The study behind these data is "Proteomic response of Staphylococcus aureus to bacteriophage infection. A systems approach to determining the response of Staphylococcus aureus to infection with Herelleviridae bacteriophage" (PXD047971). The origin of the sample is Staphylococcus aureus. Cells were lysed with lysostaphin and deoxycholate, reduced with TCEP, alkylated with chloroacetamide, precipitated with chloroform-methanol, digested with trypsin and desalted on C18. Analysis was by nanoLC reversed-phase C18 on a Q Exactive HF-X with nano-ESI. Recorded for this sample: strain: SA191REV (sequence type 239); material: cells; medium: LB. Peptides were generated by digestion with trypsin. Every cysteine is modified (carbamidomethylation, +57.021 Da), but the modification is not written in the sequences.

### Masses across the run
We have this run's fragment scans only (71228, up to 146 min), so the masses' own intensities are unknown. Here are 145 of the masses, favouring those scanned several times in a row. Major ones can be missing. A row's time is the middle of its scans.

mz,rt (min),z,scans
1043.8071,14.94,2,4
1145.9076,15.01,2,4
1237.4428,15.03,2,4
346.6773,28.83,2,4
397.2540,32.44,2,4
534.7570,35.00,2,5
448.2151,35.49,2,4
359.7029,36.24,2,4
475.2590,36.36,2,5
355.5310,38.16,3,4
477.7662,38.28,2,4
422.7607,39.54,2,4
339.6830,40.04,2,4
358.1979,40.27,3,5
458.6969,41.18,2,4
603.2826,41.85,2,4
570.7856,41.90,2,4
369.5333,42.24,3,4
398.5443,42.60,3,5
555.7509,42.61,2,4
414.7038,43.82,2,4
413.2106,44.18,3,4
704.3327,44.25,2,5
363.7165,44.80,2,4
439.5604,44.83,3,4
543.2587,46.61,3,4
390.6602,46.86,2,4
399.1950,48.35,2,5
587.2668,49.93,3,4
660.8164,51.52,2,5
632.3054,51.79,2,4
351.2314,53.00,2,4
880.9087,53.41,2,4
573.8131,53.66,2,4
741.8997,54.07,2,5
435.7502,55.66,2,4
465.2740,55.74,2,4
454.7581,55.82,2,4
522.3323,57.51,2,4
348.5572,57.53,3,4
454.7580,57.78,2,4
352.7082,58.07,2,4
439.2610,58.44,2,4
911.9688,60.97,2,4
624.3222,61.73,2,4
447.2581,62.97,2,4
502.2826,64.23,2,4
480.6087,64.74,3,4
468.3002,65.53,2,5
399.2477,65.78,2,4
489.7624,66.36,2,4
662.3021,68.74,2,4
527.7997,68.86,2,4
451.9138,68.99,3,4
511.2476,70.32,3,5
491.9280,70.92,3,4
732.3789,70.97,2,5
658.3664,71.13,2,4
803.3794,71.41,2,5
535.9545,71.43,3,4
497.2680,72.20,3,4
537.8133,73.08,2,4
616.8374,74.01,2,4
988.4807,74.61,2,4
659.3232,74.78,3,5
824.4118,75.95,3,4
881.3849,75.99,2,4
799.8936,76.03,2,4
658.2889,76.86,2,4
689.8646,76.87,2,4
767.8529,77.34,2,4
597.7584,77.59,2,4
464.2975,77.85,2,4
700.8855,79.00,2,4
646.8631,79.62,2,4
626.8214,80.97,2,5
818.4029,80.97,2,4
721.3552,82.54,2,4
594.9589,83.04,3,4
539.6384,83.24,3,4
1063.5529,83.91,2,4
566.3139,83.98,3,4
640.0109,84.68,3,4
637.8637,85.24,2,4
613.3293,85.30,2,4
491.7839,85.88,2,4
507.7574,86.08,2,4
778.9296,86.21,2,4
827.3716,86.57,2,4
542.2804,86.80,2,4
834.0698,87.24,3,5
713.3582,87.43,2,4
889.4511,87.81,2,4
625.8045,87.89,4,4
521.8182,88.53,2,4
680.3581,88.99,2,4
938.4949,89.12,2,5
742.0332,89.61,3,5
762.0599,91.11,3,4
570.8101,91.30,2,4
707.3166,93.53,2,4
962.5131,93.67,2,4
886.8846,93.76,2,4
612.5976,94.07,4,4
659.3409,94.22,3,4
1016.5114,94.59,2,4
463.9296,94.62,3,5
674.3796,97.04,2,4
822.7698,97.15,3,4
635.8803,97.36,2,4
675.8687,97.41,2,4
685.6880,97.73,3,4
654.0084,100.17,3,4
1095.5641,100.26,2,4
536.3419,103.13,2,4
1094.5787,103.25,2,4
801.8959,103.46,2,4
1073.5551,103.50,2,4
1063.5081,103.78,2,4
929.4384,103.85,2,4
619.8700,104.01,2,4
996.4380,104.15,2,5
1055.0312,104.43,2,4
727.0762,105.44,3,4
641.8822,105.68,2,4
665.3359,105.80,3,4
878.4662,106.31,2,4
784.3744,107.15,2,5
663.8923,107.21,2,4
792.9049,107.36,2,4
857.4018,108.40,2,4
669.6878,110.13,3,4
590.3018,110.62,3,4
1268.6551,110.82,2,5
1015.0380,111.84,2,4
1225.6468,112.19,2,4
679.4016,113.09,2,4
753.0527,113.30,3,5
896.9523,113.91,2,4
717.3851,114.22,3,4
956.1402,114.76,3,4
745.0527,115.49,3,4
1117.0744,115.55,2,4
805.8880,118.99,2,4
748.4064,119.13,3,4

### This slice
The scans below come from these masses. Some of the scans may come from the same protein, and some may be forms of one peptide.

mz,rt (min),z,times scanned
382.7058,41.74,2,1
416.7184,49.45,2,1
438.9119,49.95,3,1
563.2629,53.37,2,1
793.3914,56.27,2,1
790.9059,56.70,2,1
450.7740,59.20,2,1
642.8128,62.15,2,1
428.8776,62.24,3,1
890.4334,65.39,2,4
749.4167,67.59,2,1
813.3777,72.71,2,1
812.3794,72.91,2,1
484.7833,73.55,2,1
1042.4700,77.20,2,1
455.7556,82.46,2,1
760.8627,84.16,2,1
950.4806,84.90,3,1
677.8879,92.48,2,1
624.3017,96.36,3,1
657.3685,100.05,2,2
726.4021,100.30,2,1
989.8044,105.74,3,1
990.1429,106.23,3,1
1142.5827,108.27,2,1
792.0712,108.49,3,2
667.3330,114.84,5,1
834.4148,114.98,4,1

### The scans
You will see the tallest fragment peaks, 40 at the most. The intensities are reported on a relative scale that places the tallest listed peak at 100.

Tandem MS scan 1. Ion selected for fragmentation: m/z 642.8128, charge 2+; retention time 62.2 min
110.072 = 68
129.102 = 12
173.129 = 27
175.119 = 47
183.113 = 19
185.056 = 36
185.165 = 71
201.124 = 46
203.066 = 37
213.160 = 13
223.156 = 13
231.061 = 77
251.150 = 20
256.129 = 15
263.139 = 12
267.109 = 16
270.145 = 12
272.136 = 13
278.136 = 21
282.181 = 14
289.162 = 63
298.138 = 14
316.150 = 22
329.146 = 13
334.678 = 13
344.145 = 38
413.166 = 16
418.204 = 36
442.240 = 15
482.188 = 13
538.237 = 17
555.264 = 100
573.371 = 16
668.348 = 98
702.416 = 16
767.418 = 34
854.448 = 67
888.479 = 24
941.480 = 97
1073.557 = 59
Sequences that fit:
* DDLSSVLHENR [near certain, 99%]
Explained peaks: y1 175.119, y2 289.162, y3 418.204, y4 555.264, y5 668.348, y5^2 334.678, y6 767.418, y7 854.448, y8 941.480, b2 231.061, b3 344.145, y2-NH3 272.136, y4-NH3 538.237, b4-H2O 413.166, a2 203.066, a3 316.150, int LS-CO 173.129, int LS-H2O 183.113, int LS 201.124, int LH-CO 223.156, int LH 251.150, int HE 267.109, H immonium 110.072
Probably mixed in: LVGGAGEETIIAR, charge 2, m/z 643.36; its peaks: b2 213.160, y5 573.371, y6 702.416, y8 888.479, y11 1073.557

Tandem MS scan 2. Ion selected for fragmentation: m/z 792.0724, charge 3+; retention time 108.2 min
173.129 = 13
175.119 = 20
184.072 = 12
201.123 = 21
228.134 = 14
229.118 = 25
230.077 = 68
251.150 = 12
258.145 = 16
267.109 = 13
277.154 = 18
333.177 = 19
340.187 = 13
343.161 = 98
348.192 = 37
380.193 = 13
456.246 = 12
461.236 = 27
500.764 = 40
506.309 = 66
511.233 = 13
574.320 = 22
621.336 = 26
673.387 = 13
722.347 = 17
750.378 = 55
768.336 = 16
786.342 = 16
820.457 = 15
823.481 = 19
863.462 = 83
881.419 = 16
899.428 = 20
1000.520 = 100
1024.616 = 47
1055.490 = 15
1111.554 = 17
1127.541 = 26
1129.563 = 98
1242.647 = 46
Sequences that fit:
* SLSHMETLIDLGADAFVIGEQK [very likely, 90%]
Explained peaks: y4 461.236, y5 574.320, y6 673.387, y7 820.457, b2 201.123, b7 786.342, b8 899.428, b10 1127.541, y2-NH3 258.145, b7-H2O 768.336, b8-H2O 881.419, a2 173.129

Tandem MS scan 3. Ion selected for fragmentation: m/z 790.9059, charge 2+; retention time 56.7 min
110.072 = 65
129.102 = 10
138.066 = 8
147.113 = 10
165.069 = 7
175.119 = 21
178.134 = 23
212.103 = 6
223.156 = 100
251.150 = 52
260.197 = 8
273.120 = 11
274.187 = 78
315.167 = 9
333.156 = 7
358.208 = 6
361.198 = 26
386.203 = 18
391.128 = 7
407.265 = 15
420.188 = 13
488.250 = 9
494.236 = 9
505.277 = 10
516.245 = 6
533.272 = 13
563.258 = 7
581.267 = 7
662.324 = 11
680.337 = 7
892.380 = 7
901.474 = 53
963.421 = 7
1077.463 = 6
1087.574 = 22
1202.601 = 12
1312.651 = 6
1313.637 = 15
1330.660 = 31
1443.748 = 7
Sequences that fit:
* HIQDSVPNVTTDVR [near certain, 99%]
Explained peaks: y1 175.119, y2 274.187, y8 901.474, y10 1087.574, y11 1202.601, y12 1330.660, y13 1443.748, b2 251.150, b4 494.236, b5 581.267, b6 680.337, y12-H2O 1312.651, y12-NH3 1313.637, b3-H2O 361.198, b5-H2O 563.258, b6-H2O 662.324, a2 223.156, int PN 212.103, int NVT 315.167, H immonium 110.072
Probably mixed in: M[+15.9949]QDLNAADEEAAMR, charge 2, m/z 790.84; its peaks: b3 391.128, y8 892.380, y9 963.421, y10 1077.463

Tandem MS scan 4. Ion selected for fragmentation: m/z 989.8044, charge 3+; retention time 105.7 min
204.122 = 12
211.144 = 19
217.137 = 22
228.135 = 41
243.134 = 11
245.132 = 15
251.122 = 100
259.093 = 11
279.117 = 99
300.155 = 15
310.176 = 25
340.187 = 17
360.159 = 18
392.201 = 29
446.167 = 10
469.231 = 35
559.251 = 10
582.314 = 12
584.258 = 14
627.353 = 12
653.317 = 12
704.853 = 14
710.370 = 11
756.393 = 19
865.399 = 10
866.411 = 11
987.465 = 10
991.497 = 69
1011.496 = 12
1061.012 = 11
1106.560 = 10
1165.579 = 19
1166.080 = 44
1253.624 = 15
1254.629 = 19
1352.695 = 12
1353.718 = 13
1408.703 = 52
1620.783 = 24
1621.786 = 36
Sequences that fit:
* FMLMDPIEEIQPDHRPFDEGFLYK [very likely, 90%]
Explained peaks: y2 310.176, y5 627.353, y6 756.393, y11 1408.703, y11^2 704.853, y13 1620.783, y19^2 1165.579, b2 279.117, b3 392.201, y10-H2O 1253.624, y14-NH3^2 866.411, a2 251.122, int PI 211.144, int ML-CO 217.137, int IE 243.134, int ML 245.132, int EE 259.093, int PIE 340.187, int LMD 360.159, int PIEE 469.231, int PIEEI 582.314, int PIEEIQ 710.370, y19^2 13C 1166.080, y10-H2O 13C 1254.629, y13 13C 1621.786

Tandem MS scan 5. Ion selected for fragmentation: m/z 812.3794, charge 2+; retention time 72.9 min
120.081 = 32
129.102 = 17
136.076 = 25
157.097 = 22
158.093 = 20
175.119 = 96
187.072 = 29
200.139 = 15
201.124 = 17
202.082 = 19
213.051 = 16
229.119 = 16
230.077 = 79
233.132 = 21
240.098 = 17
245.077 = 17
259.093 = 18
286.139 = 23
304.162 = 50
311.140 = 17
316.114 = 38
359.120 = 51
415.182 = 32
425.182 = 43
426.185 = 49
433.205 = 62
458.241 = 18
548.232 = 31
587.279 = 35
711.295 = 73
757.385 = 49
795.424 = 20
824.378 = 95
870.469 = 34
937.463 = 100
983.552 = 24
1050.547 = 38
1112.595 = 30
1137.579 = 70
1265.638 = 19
Sequences that fit:
* NDEQSLLLYDEER [near certain, 99%]
Explained peaks: y1 175.119, y2 304.162, y3 433.205, y4 548.232, y5 711.295, y6 824.378, y7 937.463, y8 1050.547, y9 1137.579, y10 1265.638, b2 230.077, b3 359.120, y1-NH3 158.093, b2-NH3 213.051, a2 202.082, int SL 201.124, int DE 245.077, int EE 259.093, Y immonium 136.076

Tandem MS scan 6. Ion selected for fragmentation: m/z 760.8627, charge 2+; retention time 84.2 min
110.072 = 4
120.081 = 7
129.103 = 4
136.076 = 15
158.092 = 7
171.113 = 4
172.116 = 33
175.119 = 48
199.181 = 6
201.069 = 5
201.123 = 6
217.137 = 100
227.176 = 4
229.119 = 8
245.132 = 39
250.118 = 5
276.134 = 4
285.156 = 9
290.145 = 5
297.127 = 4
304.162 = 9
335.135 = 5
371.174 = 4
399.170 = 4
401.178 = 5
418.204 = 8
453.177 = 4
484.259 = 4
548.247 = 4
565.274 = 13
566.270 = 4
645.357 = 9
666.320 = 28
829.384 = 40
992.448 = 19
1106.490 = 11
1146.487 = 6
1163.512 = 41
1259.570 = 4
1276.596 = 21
Sequences that fit:
* MLLGNYYTFQDR [near certain, 99%]
Explained peaks: y1 175.119, y2 290.145, y3 418.204, y4 565.274, y5 666.320, y6 829.384, y7 992.448, y8 1106.490, y9 1163.512, y10 1276.596, b2 245.132, y1-NH3 158.092, y3-NH3 401.178, y4-NH3 548.247, y9-NH3 1146.487, y10-NH3 1259.570, a2 217.137, int LG 171.113, int LL-CO 199.181, int LL 227.176, int FQ 276.134, int LGN 285.156, int GNY 335.135, F immonium 120.081, Y immonium 136.076

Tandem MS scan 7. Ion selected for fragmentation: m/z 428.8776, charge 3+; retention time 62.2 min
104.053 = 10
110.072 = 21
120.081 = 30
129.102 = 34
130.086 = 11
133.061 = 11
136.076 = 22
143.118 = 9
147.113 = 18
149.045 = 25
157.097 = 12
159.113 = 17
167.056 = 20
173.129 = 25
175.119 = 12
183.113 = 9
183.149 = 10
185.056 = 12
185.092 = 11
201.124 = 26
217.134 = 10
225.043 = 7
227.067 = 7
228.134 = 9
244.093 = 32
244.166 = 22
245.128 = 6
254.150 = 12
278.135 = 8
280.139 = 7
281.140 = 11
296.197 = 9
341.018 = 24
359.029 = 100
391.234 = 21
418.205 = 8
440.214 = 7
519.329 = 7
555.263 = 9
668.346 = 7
Same neutral mass as scan 1, in a different charge state and at about the same time. Recurring here: that scan's y1, y3, y4 and y5.
Sequences that fit:
* DDLSSVLHENR [very likely, 90%]
Explained peaks: y1 175.119, y3 418.205, y4 555.263, y4^2 278.135, y5 668.346, H immonium 110.072

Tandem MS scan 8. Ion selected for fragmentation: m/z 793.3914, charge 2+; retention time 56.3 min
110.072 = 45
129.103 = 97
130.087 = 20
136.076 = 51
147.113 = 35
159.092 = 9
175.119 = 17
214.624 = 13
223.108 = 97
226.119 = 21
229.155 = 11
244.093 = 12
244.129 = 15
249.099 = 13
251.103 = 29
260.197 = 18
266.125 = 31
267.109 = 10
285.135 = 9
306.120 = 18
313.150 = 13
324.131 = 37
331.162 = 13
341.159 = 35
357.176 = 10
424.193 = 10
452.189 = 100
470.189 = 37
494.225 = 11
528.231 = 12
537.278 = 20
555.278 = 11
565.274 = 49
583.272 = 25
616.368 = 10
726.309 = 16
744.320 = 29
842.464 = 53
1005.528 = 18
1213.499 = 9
Sequences that fit:
* SYSDKYPENEIIK [near certain, 99%]
Explained peaks: y1 147.113, y2 260.197, y5 616.368, y7 842.464, y8 1005.528, b2 251.103, b6 744.320, b10 1213.499, y1-H2O 129.103, y1-NH3 130.087, b6-H2O 726.309, a2 223.108, int SDK-H2O 313.150, int SDK 331.162, int NEI 357.176, int PENE 470.189, int YSDK 494.225, int PENEI 583.272, Y immonium 136.076

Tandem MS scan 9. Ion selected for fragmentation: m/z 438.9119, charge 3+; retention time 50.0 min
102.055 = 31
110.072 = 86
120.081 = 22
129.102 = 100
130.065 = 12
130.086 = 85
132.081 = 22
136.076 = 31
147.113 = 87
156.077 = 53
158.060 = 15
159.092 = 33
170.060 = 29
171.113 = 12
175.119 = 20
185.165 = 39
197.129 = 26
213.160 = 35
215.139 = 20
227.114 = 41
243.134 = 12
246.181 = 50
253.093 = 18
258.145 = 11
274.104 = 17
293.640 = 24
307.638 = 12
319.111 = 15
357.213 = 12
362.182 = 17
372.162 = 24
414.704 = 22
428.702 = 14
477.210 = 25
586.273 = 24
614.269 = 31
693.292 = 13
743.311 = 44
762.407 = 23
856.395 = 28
Sequences that fit:
* ELN[+0.9840]LDEIINIK [toss-up, 45%]
Explained peaks: y1 147.113, b2 243.134, b5 586.273, y1-H2O 129.102, y1-NH3 130.086, y3-NH3 357.213, a1 102.055, a2 215.139

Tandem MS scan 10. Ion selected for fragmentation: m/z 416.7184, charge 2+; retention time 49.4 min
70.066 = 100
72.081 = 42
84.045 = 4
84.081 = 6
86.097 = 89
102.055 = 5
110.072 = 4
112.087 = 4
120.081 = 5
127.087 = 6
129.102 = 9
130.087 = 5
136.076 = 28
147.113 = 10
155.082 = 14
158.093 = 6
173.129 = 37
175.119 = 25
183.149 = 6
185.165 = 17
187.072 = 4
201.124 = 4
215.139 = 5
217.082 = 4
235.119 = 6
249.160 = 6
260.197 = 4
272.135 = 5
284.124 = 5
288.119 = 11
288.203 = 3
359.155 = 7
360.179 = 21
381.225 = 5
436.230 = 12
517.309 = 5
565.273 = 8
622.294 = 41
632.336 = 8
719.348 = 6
Sequences that fit:
* LPGEFNR [near certain, 99%]
Explained peaks: y1 175.119, y3 436.230, y4 565.273, y5 622.294, y6 719.348, y6^2 360.179, y1-NH3 158.093, y2-NH3 272.135, a2 183.149, int PG-CO 127.087, int PG 155.082, int GE 187.072, int PGE 284.124, P immonium 70.066, E-H2O immonium 84.045, L/I immonium 86.097, E immonium 102.055, R-NH3 immonium 112.087, F immonium 120.081

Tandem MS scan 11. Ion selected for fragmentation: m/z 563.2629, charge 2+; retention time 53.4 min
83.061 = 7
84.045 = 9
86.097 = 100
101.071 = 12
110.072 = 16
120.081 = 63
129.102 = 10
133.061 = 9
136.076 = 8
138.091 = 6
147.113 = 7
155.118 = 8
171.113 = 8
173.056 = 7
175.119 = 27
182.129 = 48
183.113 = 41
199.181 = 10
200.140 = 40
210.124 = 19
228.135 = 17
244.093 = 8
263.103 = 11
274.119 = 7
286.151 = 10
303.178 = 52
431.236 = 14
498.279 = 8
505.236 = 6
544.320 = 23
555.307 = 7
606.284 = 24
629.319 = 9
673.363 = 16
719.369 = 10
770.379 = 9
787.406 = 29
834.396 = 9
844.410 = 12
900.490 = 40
Sequences that fit:
* GSFDITSDQR [near certain, 99%]
Explained peaks: y1 175.119, y2 303.178, y4 505.236, y5 606.284, y6 719.369, y7 834.396, y2-NH3 286.151, b3-H2O 274.119, Q-NH3 immonium 84.045, L/I immonium 86.097, Q immonium 101.071, F immonium 120.081

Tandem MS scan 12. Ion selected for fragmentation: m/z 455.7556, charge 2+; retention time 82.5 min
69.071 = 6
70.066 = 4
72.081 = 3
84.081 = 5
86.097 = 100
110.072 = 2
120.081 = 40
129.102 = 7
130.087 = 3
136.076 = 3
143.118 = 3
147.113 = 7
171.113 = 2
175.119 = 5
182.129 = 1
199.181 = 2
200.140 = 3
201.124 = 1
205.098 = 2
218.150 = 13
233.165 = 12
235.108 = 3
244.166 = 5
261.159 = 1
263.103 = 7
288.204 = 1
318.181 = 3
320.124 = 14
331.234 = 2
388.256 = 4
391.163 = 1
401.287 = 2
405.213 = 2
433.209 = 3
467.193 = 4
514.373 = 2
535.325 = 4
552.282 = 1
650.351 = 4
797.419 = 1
Sequences that fit:
* IFDFGIAK [near certain, 99%]
Explained peaks: y1 147.113, y2 218.150, y3 331.234, y4 388.256, y5 535.325, y6 650.351, y7 797.419, b2 261.159, y1-H2O 129.102, y1-NH3 130.087, y2-H2O 200.140, y2-NH3 201.124, a2 233.165, int GI-CO 143.118, int GI 171.113, int FG 205.098, int FD-CO 235.108, int FD 263.103, int FGI 318.181, int DFG 320.124, int DFGI 433.209, int FDFG 467.193, K-NH3 immonium 84.081, L/I immonium 86.097, F immonium 120.081

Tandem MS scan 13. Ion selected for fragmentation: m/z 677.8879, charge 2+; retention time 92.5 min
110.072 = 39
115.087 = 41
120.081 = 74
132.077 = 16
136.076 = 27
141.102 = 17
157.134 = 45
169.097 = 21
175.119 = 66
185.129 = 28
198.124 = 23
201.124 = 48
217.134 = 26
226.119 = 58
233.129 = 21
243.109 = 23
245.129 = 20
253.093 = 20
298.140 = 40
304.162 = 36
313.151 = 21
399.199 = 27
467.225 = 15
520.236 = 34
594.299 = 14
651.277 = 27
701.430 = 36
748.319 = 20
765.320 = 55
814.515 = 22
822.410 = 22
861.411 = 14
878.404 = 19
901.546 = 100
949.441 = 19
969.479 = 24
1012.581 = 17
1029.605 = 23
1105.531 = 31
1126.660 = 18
Sequences that fit:
* DIPQSLSNVILR [near certain, 99%]
Explained peaks: y1 175.119, y6 701.430, y7 814.515, y8 901.546, y9 1029.605, y10 1126.660, y9-NH3 1012.581, a2 201.124, int PQS 313.151
Probably mixed in: NQITHIDFLAINMSEER, charge 3, m/z 677.67; its peaks: b2 243.109, y2 304.162, y4 520.236, b5 594.299, y5 651.277, y6 765.320, b7 822.410, y7 878.404, y8 949.441, b8 969.479

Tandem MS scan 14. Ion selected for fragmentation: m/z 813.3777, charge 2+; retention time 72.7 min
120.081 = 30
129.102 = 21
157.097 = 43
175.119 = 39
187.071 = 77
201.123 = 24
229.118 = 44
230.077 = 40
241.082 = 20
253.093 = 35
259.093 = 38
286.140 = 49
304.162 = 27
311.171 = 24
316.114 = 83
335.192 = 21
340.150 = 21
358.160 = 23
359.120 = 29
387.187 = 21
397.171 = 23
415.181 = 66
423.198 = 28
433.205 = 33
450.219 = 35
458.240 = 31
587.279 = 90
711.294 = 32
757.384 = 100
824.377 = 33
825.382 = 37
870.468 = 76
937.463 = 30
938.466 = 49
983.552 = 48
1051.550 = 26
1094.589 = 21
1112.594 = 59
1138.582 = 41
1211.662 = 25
Sequences that fit:
* NDEQSLLLYDEER isolated at M+2 [very likely, 95%]
Explained peaks: y1 175.119, y2 304.162, y3 433.205, y5 711.294, y6 824.377, y7 937.463, b2 230.077, b3 359.120, y6 13C 825.382, y7 13C 938.466

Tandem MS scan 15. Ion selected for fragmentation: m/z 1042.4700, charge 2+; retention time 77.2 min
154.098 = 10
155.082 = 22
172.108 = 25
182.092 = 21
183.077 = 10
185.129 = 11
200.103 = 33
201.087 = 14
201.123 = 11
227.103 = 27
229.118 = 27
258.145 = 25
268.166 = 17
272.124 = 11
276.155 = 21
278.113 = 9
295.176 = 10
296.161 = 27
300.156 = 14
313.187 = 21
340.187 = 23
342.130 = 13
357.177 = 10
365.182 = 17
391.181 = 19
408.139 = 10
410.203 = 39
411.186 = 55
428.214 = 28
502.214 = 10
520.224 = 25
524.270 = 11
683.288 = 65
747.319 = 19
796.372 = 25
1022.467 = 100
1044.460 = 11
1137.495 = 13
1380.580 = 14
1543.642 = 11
Sequences that fit:
* QAIDLYNEDPEIYEDEK [near certain, 99%]
Explained peaks: y2 276.155, y3 391.181, y4 520.224, y5 683.288, y6 796.372, y8 1022.467, y9 1137.495, y11 1380.580, y12 1543.642, b2 200.103, b3 313.187, b4 428.214, y2-H2O 258.145, y4-H2O 502.214, b2-H2O 182.092, b2-NH3 183.077, b3-H2O 295.176, b3-NH3 296.161, b4-H2O 410.203, b4-NH3 411.186, b5-NH3 524.270, b9-H2O 1044.460, a2 172.108, int AI 185.129, int ID-CO 201.123, int PE 227.103, int ID 229.118, int YN 278.113, int AID 300.156, int PEI 340.187, int EDP 342.130, int YED 408.139, int PEIYED 747.319

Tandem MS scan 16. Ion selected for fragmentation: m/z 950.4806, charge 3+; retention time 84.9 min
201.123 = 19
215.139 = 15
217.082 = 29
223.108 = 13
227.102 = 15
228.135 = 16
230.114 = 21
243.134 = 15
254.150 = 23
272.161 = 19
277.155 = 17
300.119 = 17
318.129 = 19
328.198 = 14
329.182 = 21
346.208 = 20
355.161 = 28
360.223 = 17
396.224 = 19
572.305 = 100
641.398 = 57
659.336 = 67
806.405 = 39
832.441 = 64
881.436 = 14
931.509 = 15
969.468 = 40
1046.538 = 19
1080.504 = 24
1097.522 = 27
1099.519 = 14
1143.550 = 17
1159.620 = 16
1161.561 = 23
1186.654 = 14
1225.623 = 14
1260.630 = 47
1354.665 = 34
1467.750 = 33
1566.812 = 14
Sequences that fit:
* AISETSLTQTNHVLGTVQYFSPEQAK [toss-up, 45%]
* ALSETSLTQTNHVLGTVQYFSPEQAK [toss-up, 45%]
Explained peaks, taking the likeliest candidate: y3 346.208, y5 572.305, y6 659.336, y7 806.405, y8 969.468, y9 1097.522, y12 1354.665, y13 1467.750, y14 1566.812, b3 272.161, y2-NH3 201.123, y3-H2O 328.198, y3-NH3 329.182, y9-NH3 1080.504, b3-H2O 254.150, int LT 215.139, int SE 217.082, int PE 227.102, int VQ 228.135, int TQ 230.114, int SET-H2O 300.119, int SET 318.129, int PEQ 355.161

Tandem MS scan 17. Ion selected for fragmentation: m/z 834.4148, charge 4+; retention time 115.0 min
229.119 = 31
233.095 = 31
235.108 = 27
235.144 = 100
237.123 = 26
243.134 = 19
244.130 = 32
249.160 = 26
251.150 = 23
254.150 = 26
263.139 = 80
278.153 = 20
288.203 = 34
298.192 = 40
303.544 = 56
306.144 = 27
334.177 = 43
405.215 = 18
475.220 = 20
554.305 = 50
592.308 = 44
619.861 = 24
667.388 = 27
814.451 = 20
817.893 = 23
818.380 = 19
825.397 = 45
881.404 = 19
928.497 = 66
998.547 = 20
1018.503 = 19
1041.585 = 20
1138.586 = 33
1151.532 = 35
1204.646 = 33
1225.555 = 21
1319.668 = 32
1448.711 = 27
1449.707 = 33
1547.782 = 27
Sequences that fit:
* VYAAVN[+0.9840]GLFHNYHLDAVEDYINFLHEIR isolated at M+1 [likely, 75%]
* VYAAVNGLFHN[+0.9840]YHLDAVEDYINFLHEIR isolated at M+1 [long shot, 15%]
Explained peaks, taking the likeliest candidate: y2 288.203, y4 554.305, y5 667.388, y6 814.451, y7 928.497, y8 1041.585, y9 1204.646, y10 1319.668, y11 1448.711, y12 1547.782, b2 263.139, b3 334.177, b4 405.215, a2 235.144, int LD 229.119, int YA 235.108, int EI 243.134, int HL 251.150, int YAA 306.144, y11 13C 1449.707

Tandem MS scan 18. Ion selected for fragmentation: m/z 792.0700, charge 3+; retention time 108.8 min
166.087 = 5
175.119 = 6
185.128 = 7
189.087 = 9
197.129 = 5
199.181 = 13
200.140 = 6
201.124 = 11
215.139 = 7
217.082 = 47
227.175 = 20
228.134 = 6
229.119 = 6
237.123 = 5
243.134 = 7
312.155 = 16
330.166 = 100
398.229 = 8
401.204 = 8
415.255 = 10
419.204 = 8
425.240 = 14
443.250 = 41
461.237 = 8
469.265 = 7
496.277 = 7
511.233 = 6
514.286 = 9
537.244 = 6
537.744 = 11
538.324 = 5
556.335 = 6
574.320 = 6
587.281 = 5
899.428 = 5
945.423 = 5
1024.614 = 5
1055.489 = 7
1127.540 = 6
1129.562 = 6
Same precursor as scan 2. Shared peaks include that scan's b2, b8, b10, y4 and y5.
Sequences that fit:
* SLSHMETLIDLGADAFVIGEQK [toss-up, 60%]
Explained peaks: y4 461.237, y5 574.320, b2 201.124, b8 899.428, b10 1127.540

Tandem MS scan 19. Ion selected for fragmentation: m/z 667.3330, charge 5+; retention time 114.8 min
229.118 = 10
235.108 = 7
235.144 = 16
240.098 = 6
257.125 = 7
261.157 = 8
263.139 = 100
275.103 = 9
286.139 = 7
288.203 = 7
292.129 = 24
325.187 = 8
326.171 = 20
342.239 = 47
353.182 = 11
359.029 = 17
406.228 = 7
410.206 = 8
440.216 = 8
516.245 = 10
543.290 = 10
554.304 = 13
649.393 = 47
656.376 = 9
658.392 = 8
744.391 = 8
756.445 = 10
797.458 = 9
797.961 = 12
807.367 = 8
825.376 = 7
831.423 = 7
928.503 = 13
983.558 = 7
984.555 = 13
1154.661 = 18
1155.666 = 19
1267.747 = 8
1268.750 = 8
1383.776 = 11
Sequences that fit:
* VYAAVNGLFHNYHLDAVEDYINFLHEIR [toss-up, 60%]
Explained peaks: y2 288.203, y4 554.304, y7 928.503, b2 263.139, y5-H2O^2 325.187, a2 235.144, int DAV 286.139

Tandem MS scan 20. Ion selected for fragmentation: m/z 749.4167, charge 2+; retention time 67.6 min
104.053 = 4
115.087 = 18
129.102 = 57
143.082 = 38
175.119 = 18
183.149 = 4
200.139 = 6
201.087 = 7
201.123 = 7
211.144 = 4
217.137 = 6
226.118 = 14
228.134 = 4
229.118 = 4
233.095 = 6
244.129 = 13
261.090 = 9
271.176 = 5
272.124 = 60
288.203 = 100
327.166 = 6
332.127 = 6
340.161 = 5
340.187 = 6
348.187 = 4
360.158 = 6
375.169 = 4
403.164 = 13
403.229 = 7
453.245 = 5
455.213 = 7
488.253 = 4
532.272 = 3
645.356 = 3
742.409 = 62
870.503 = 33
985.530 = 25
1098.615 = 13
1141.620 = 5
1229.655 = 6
Sequences that fit:
* DIKPQNILIDSNK [very likely, 90%]
Explained peaks: y3 348.187, y10 1141.620, b2 229.118, y1-H2O 129.102, y2-NH3 244.129, b3-NH3 340.187, a2 201.123

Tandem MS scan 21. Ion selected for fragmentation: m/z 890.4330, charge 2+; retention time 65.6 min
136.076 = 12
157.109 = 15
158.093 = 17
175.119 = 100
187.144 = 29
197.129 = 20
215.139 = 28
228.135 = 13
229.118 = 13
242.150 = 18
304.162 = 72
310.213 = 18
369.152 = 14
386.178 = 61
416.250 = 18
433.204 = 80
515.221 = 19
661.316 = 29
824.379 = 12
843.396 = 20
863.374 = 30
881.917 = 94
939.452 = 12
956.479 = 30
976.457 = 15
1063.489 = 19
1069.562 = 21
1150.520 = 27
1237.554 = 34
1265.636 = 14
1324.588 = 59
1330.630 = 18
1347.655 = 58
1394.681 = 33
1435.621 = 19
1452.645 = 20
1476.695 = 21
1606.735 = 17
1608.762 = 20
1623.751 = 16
Against scan 5, this peptide measures about 156.11 Da heavier. Shared peaks include that scan's y1, y2, y3, y6 and y10. Moved by the same mass: scan 5's b2 to 386.178 (b3 here), b3 to 515.221 (b4 here).
Sequences that fit:
* RNDEQSLLLYDEER [near certain, 99%]
Explained peaks: y1 175.119, y2 304.162, y3 433.204, y6 824.379, y10 1265.636, y11 1394.681, y13 1623.751, b3 386.178, b4 515.221, b7 843.396, b8 956.479, b9 1069.562, b11 1347.655, b12 1476.695, y1-H2O 157.109, y1-NH3 158.093, y13-NH3 1606.735, b3-NH3 369.152, b8-NH3 939.452, b11-NH3 1330.630, prec-NH3^2 881.917, Y immonium 136.076
Probably mixed in: ITIQSSSSLSDEEIDR, charge 2, m/z 890.43; its peaks: b2 215.139, y5 661.316, y7 863.374, y8 976.457, y9 1063.489, y10 1150.520, y11 1237.554, y12 1324.588, y13 1452.645

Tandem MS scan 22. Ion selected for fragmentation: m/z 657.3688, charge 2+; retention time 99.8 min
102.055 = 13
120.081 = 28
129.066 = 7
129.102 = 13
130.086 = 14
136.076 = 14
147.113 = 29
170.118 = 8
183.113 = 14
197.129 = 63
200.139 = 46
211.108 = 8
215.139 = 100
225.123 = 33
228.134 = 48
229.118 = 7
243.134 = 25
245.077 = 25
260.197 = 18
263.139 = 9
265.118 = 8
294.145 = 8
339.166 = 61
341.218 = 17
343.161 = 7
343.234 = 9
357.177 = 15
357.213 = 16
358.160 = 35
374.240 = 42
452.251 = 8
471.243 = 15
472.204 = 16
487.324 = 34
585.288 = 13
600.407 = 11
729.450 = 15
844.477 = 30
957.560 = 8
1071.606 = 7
Sequences that fit:
* ELNLDEIINIK [near certain, 99%]
Explained peaks: y1 147.113, y2 260.197, y3 374.240, y4 487.324, y5 600.407, y6 729.450, y7 844.477, y8 957.560, y9 1071.606, b2 243.134, b3 357.177, b5 585.288, y1-H2O 129.102, y1-NH3 130.086, y3-NH3 357.213, b2-H2O 225.123, b3-H2O 339.166, b4-H2O 452.251, a1 102.055, a2 215.139, int LN-CO 200.139, int LN 228.134, int LD 229.118, int DE 245.077, int LNL 341.218, int NLD 343.161, int LDE 358.160, int LDEI 471.243, int NLDE 472.204

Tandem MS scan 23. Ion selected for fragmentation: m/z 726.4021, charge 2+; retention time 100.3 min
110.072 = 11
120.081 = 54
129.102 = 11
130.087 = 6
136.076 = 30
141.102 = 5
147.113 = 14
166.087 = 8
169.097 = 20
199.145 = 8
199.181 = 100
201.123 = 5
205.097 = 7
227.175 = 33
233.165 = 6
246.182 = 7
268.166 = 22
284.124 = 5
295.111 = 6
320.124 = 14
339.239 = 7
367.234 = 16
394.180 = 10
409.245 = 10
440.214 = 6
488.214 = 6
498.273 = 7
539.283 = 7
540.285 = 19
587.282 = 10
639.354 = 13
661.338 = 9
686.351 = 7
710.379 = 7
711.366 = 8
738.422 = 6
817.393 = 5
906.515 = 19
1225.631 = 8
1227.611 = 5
Sequences that fit:
* IIFGDPAVVMYVK [near certain, 99%]
Explained peaks: y1 147.113, y2 246.182, y3 409.245, y4 540.285, y5 639.354, y6 738.422, y8 906.515, y11 1225.631, b2 227.175, y1-H2O 129.102, y1-NH3 130.087, a2 199.181, int PA-CO 141.102, int PA 169.097, int VV 199.145, int FG 205.097, int PAV 268.166, int DPA 284.124, int MY 295.111, int FGD 320.124, int PAVV 367.234, int VMY 394.180, int PAVVM 498.273, int PAVVMY 661.338, F immonium 120.081, Y immonium 136.076

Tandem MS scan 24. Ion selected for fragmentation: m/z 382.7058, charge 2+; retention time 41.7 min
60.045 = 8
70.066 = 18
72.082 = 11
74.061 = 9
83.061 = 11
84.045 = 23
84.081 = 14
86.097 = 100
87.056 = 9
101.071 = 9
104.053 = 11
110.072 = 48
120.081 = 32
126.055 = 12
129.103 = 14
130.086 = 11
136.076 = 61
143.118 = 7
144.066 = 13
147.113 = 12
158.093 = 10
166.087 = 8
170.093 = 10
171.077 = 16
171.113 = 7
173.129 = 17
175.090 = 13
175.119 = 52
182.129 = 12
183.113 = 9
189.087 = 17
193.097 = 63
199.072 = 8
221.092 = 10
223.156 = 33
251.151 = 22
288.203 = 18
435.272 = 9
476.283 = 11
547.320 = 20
Sequences that fit: unassigned

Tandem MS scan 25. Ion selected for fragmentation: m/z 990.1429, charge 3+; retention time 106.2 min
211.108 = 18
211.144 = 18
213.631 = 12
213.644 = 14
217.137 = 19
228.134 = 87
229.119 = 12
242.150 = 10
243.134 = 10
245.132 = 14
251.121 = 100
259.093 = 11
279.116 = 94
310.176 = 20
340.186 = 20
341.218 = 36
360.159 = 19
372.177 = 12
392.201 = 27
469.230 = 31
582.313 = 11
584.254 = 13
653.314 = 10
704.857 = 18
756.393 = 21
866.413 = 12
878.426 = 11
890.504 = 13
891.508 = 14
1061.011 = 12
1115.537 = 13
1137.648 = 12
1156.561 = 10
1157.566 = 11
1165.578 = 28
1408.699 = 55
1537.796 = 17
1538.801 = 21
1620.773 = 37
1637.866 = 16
Sequences that fit:
* FMLMDPIEEIQPDHRPFDEGFLYK isolated at M+1 [very likely, 90%]
Explained peaks: y2 310.176, y6 756.393, y9 1115.537, y11 1408.699, y11^2 704.857, y13 1620.773, y19^2 1165.578, b2 279.116, b3 392.201, y14-NH3^2 866.413, y19-H2O^2 1156.561, a2 251.121, int PI 211.144, int ML-CO 217.137, int IQ 242.150, int IE 243.134, int ML 245.132, int EE 259.093, int PIE 340.186, int LMD 360.159, int IEE 372.177, int PIEE 469.230, int PIEEI 582.313

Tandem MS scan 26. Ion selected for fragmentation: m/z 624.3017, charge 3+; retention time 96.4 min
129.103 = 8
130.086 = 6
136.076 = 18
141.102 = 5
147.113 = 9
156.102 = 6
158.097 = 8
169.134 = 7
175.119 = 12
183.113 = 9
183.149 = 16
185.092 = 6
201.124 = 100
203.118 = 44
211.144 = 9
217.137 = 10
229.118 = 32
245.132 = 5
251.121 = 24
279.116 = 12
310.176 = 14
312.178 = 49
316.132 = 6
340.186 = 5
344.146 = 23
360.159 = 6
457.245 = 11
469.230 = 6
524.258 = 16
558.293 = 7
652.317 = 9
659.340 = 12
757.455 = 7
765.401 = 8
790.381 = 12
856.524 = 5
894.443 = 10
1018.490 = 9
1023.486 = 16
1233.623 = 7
Sequences that fit:
* FMLMDPIEEIQPDHR [near certain, 99%]
Explained peaks: y1 175.119, y2 312.178, y4 524.258, y5 652.317, y6 765.401, y7 894.443, y8 1023.486, y10 1233.623, b2 279.116, a2 251.121, int PIE 340.186, int LMD 360.159, int PIEE 469.230

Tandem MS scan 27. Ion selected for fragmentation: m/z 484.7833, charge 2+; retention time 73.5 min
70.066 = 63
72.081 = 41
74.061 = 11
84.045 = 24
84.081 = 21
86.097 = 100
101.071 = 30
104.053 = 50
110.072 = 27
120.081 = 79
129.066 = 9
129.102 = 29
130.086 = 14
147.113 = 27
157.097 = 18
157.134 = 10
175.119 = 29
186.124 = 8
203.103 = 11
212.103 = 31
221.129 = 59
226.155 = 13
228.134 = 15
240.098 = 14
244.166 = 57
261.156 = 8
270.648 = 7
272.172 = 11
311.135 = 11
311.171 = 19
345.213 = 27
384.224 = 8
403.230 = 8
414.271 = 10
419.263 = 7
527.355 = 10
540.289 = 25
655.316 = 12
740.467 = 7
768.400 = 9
Sequences that fit:
* MPNVIGLPK [near certain, 99%]
Explained peaks: y1 147.113, y2 244.166, y4 414.271, y5 527.355, y7 740.467, y8^2 419.263, y1-H2O 129.102, y1-NH3 130.086, y2-H2O 226.155, int PNV 311.171, int NVIG 384.224, P immonium 70.066, V immonium 72.081, K-NH3 immonium 84.081, L/I immonium 86.097, M immonium 104.053

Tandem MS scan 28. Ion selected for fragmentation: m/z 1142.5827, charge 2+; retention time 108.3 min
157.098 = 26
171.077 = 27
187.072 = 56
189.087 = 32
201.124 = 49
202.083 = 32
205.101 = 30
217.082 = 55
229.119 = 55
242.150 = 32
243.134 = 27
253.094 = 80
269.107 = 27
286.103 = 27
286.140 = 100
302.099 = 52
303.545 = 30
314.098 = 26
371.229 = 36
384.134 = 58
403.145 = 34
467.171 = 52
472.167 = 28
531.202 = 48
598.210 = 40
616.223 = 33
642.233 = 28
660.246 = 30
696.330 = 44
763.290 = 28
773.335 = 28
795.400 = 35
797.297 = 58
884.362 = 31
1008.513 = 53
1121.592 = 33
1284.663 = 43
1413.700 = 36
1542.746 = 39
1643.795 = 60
Sequences that fit:
* IDGILQTEEYINVVTEQYR isolated at M+1 [near certain, 99%]
Explained peaks: y5 696.330, y6 795.400, y8 1008.513, y9 1121.592, y10 1284.663, y11 1413.700, y12 1542.746, y13 1643.795, b2 229.119, b3 286.140, a2 201.124

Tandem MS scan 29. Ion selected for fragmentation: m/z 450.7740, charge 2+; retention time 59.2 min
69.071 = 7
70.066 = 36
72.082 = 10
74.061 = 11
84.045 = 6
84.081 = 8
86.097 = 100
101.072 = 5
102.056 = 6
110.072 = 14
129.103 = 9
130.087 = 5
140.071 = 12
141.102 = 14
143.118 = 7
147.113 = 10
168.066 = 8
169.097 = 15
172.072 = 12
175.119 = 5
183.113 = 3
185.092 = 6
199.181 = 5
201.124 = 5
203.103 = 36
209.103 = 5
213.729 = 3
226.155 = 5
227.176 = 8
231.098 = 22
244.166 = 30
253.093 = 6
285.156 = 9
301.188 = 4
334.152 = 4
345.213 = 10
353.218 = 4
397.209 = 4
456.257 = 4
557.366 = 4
Sequences that fit:
* TELLVTPK [near certain, 99%]
Explained peaks: y1 147.113, y2 244.166, y3 345.213, y5 557.366, b2 231.098, y1-H2O 129.103, y1-NH3 130.087, y2-H2O 226.155, a1 74.061, a2 203.103, int VT-H2O 183.113, int LL-CO 199.181, int VT 201.124, int LL 227.176, P immonium 70.066, V immonium 72.082, E-H2O immonium 84.045, K-NH3 immonium 84.081, L/I immonium 86.097, E immonium 102.056

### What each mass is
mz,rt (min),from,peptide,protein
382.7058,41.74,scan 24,unknown,-
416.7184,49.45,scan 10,LPGEFNR,yrrN
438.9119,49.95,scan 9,ELN[+0.9840]LDEIINIK (only a guess),"yrrN, if the peptide is right"
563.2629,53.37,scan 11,GSFDITSDQR,prkC
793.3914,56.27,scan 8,SYSDKYPENEIIK,prkC
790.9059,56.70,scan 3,HIQDSVPNVTTDVR,prkC
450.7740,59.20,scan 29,TELLVTPK,yrrN
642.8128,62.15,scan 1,DDLSSVLHENR,prkC
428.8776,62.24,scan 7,DDLSSVLHENR,prkC
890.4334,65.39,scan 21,RNDEQSLLLYDEER,yrrN
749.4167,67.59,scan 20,DIKPQNILIDSNK,prkC
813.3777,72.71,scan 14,NDEQSLLLYDEER isolated at M+2,yrrN
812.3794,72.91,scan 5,NDEQSLLLYDEER,yrrN
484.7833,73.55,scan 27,MPNVIGLPK,prkC
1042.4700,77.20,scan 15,QAIDLYNEDPEIYEDEK,yrrN
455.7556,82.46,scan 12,IFDFGIAK,prkC
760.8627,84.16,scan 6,MLLGNYYTFQDR,yrrN
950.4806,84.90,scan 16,AISETSLTQTNHVLGTVQYFSPEQAK (I or L uncertain),prkC
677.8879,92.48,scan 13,DIPQSLSNVILR,prkC
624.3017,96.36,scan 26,FMLMDPIEEIQPDHR,yrrN
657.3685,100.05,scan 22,ELNLDEIINIK,yrrN
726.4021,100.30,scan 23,IIFGDPAVVMYVK,yrrN
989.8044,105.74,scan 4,FMLMDPIEEIQPDHRPFDEGFLYK,yrrN
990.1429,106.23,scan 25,FMLMDPIEEIQPDHRPFDEGFLYK isolated at M+1,yrrN
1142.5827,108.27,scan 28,IDGILQTEEYINVVTEQYR isolated at M+1,yrrN
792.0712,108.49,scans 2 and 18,SLSHMETLIDLGADAFVIGEQK,yrrN
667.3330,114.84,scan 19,VYAAVNGLFHNYHLDAVEDYINFLHEIR (uncertain),"yrrN, if the peptide is right"
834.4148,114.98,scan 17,VYAAVN[+0.9840]GLFHNYHLDAVEDYINFLHEIR isolated at M+1 (uncertain),yrrN

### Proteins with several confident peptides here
- Scans 1, 3, 7, 8, 11, 12, 13, 16, 20 and 27: 9 peptides of Serine/threonine-protein kinase PrkC (prkC, A0A0U1MJC3). These scans cover residues 133-145, 149-182, 221-234, 236-247, 265-275, 407-419, 447-455 and 621-630 of its 664 residues.
- Scans 2, 4, 5, 6, 10, 14, 15, 17, 21, 22, 23, 25, 26, 28 and 29: 13 peptides of Putative hydrolase (yrrN, A0A0U1MM88). These scans cover residues 4-33, 38-44, 61-88, 92-104, 142-152, 175-186, 193-206 and 246-305 of its 309 residues. Scans 9, 18 and 19 may belong here too.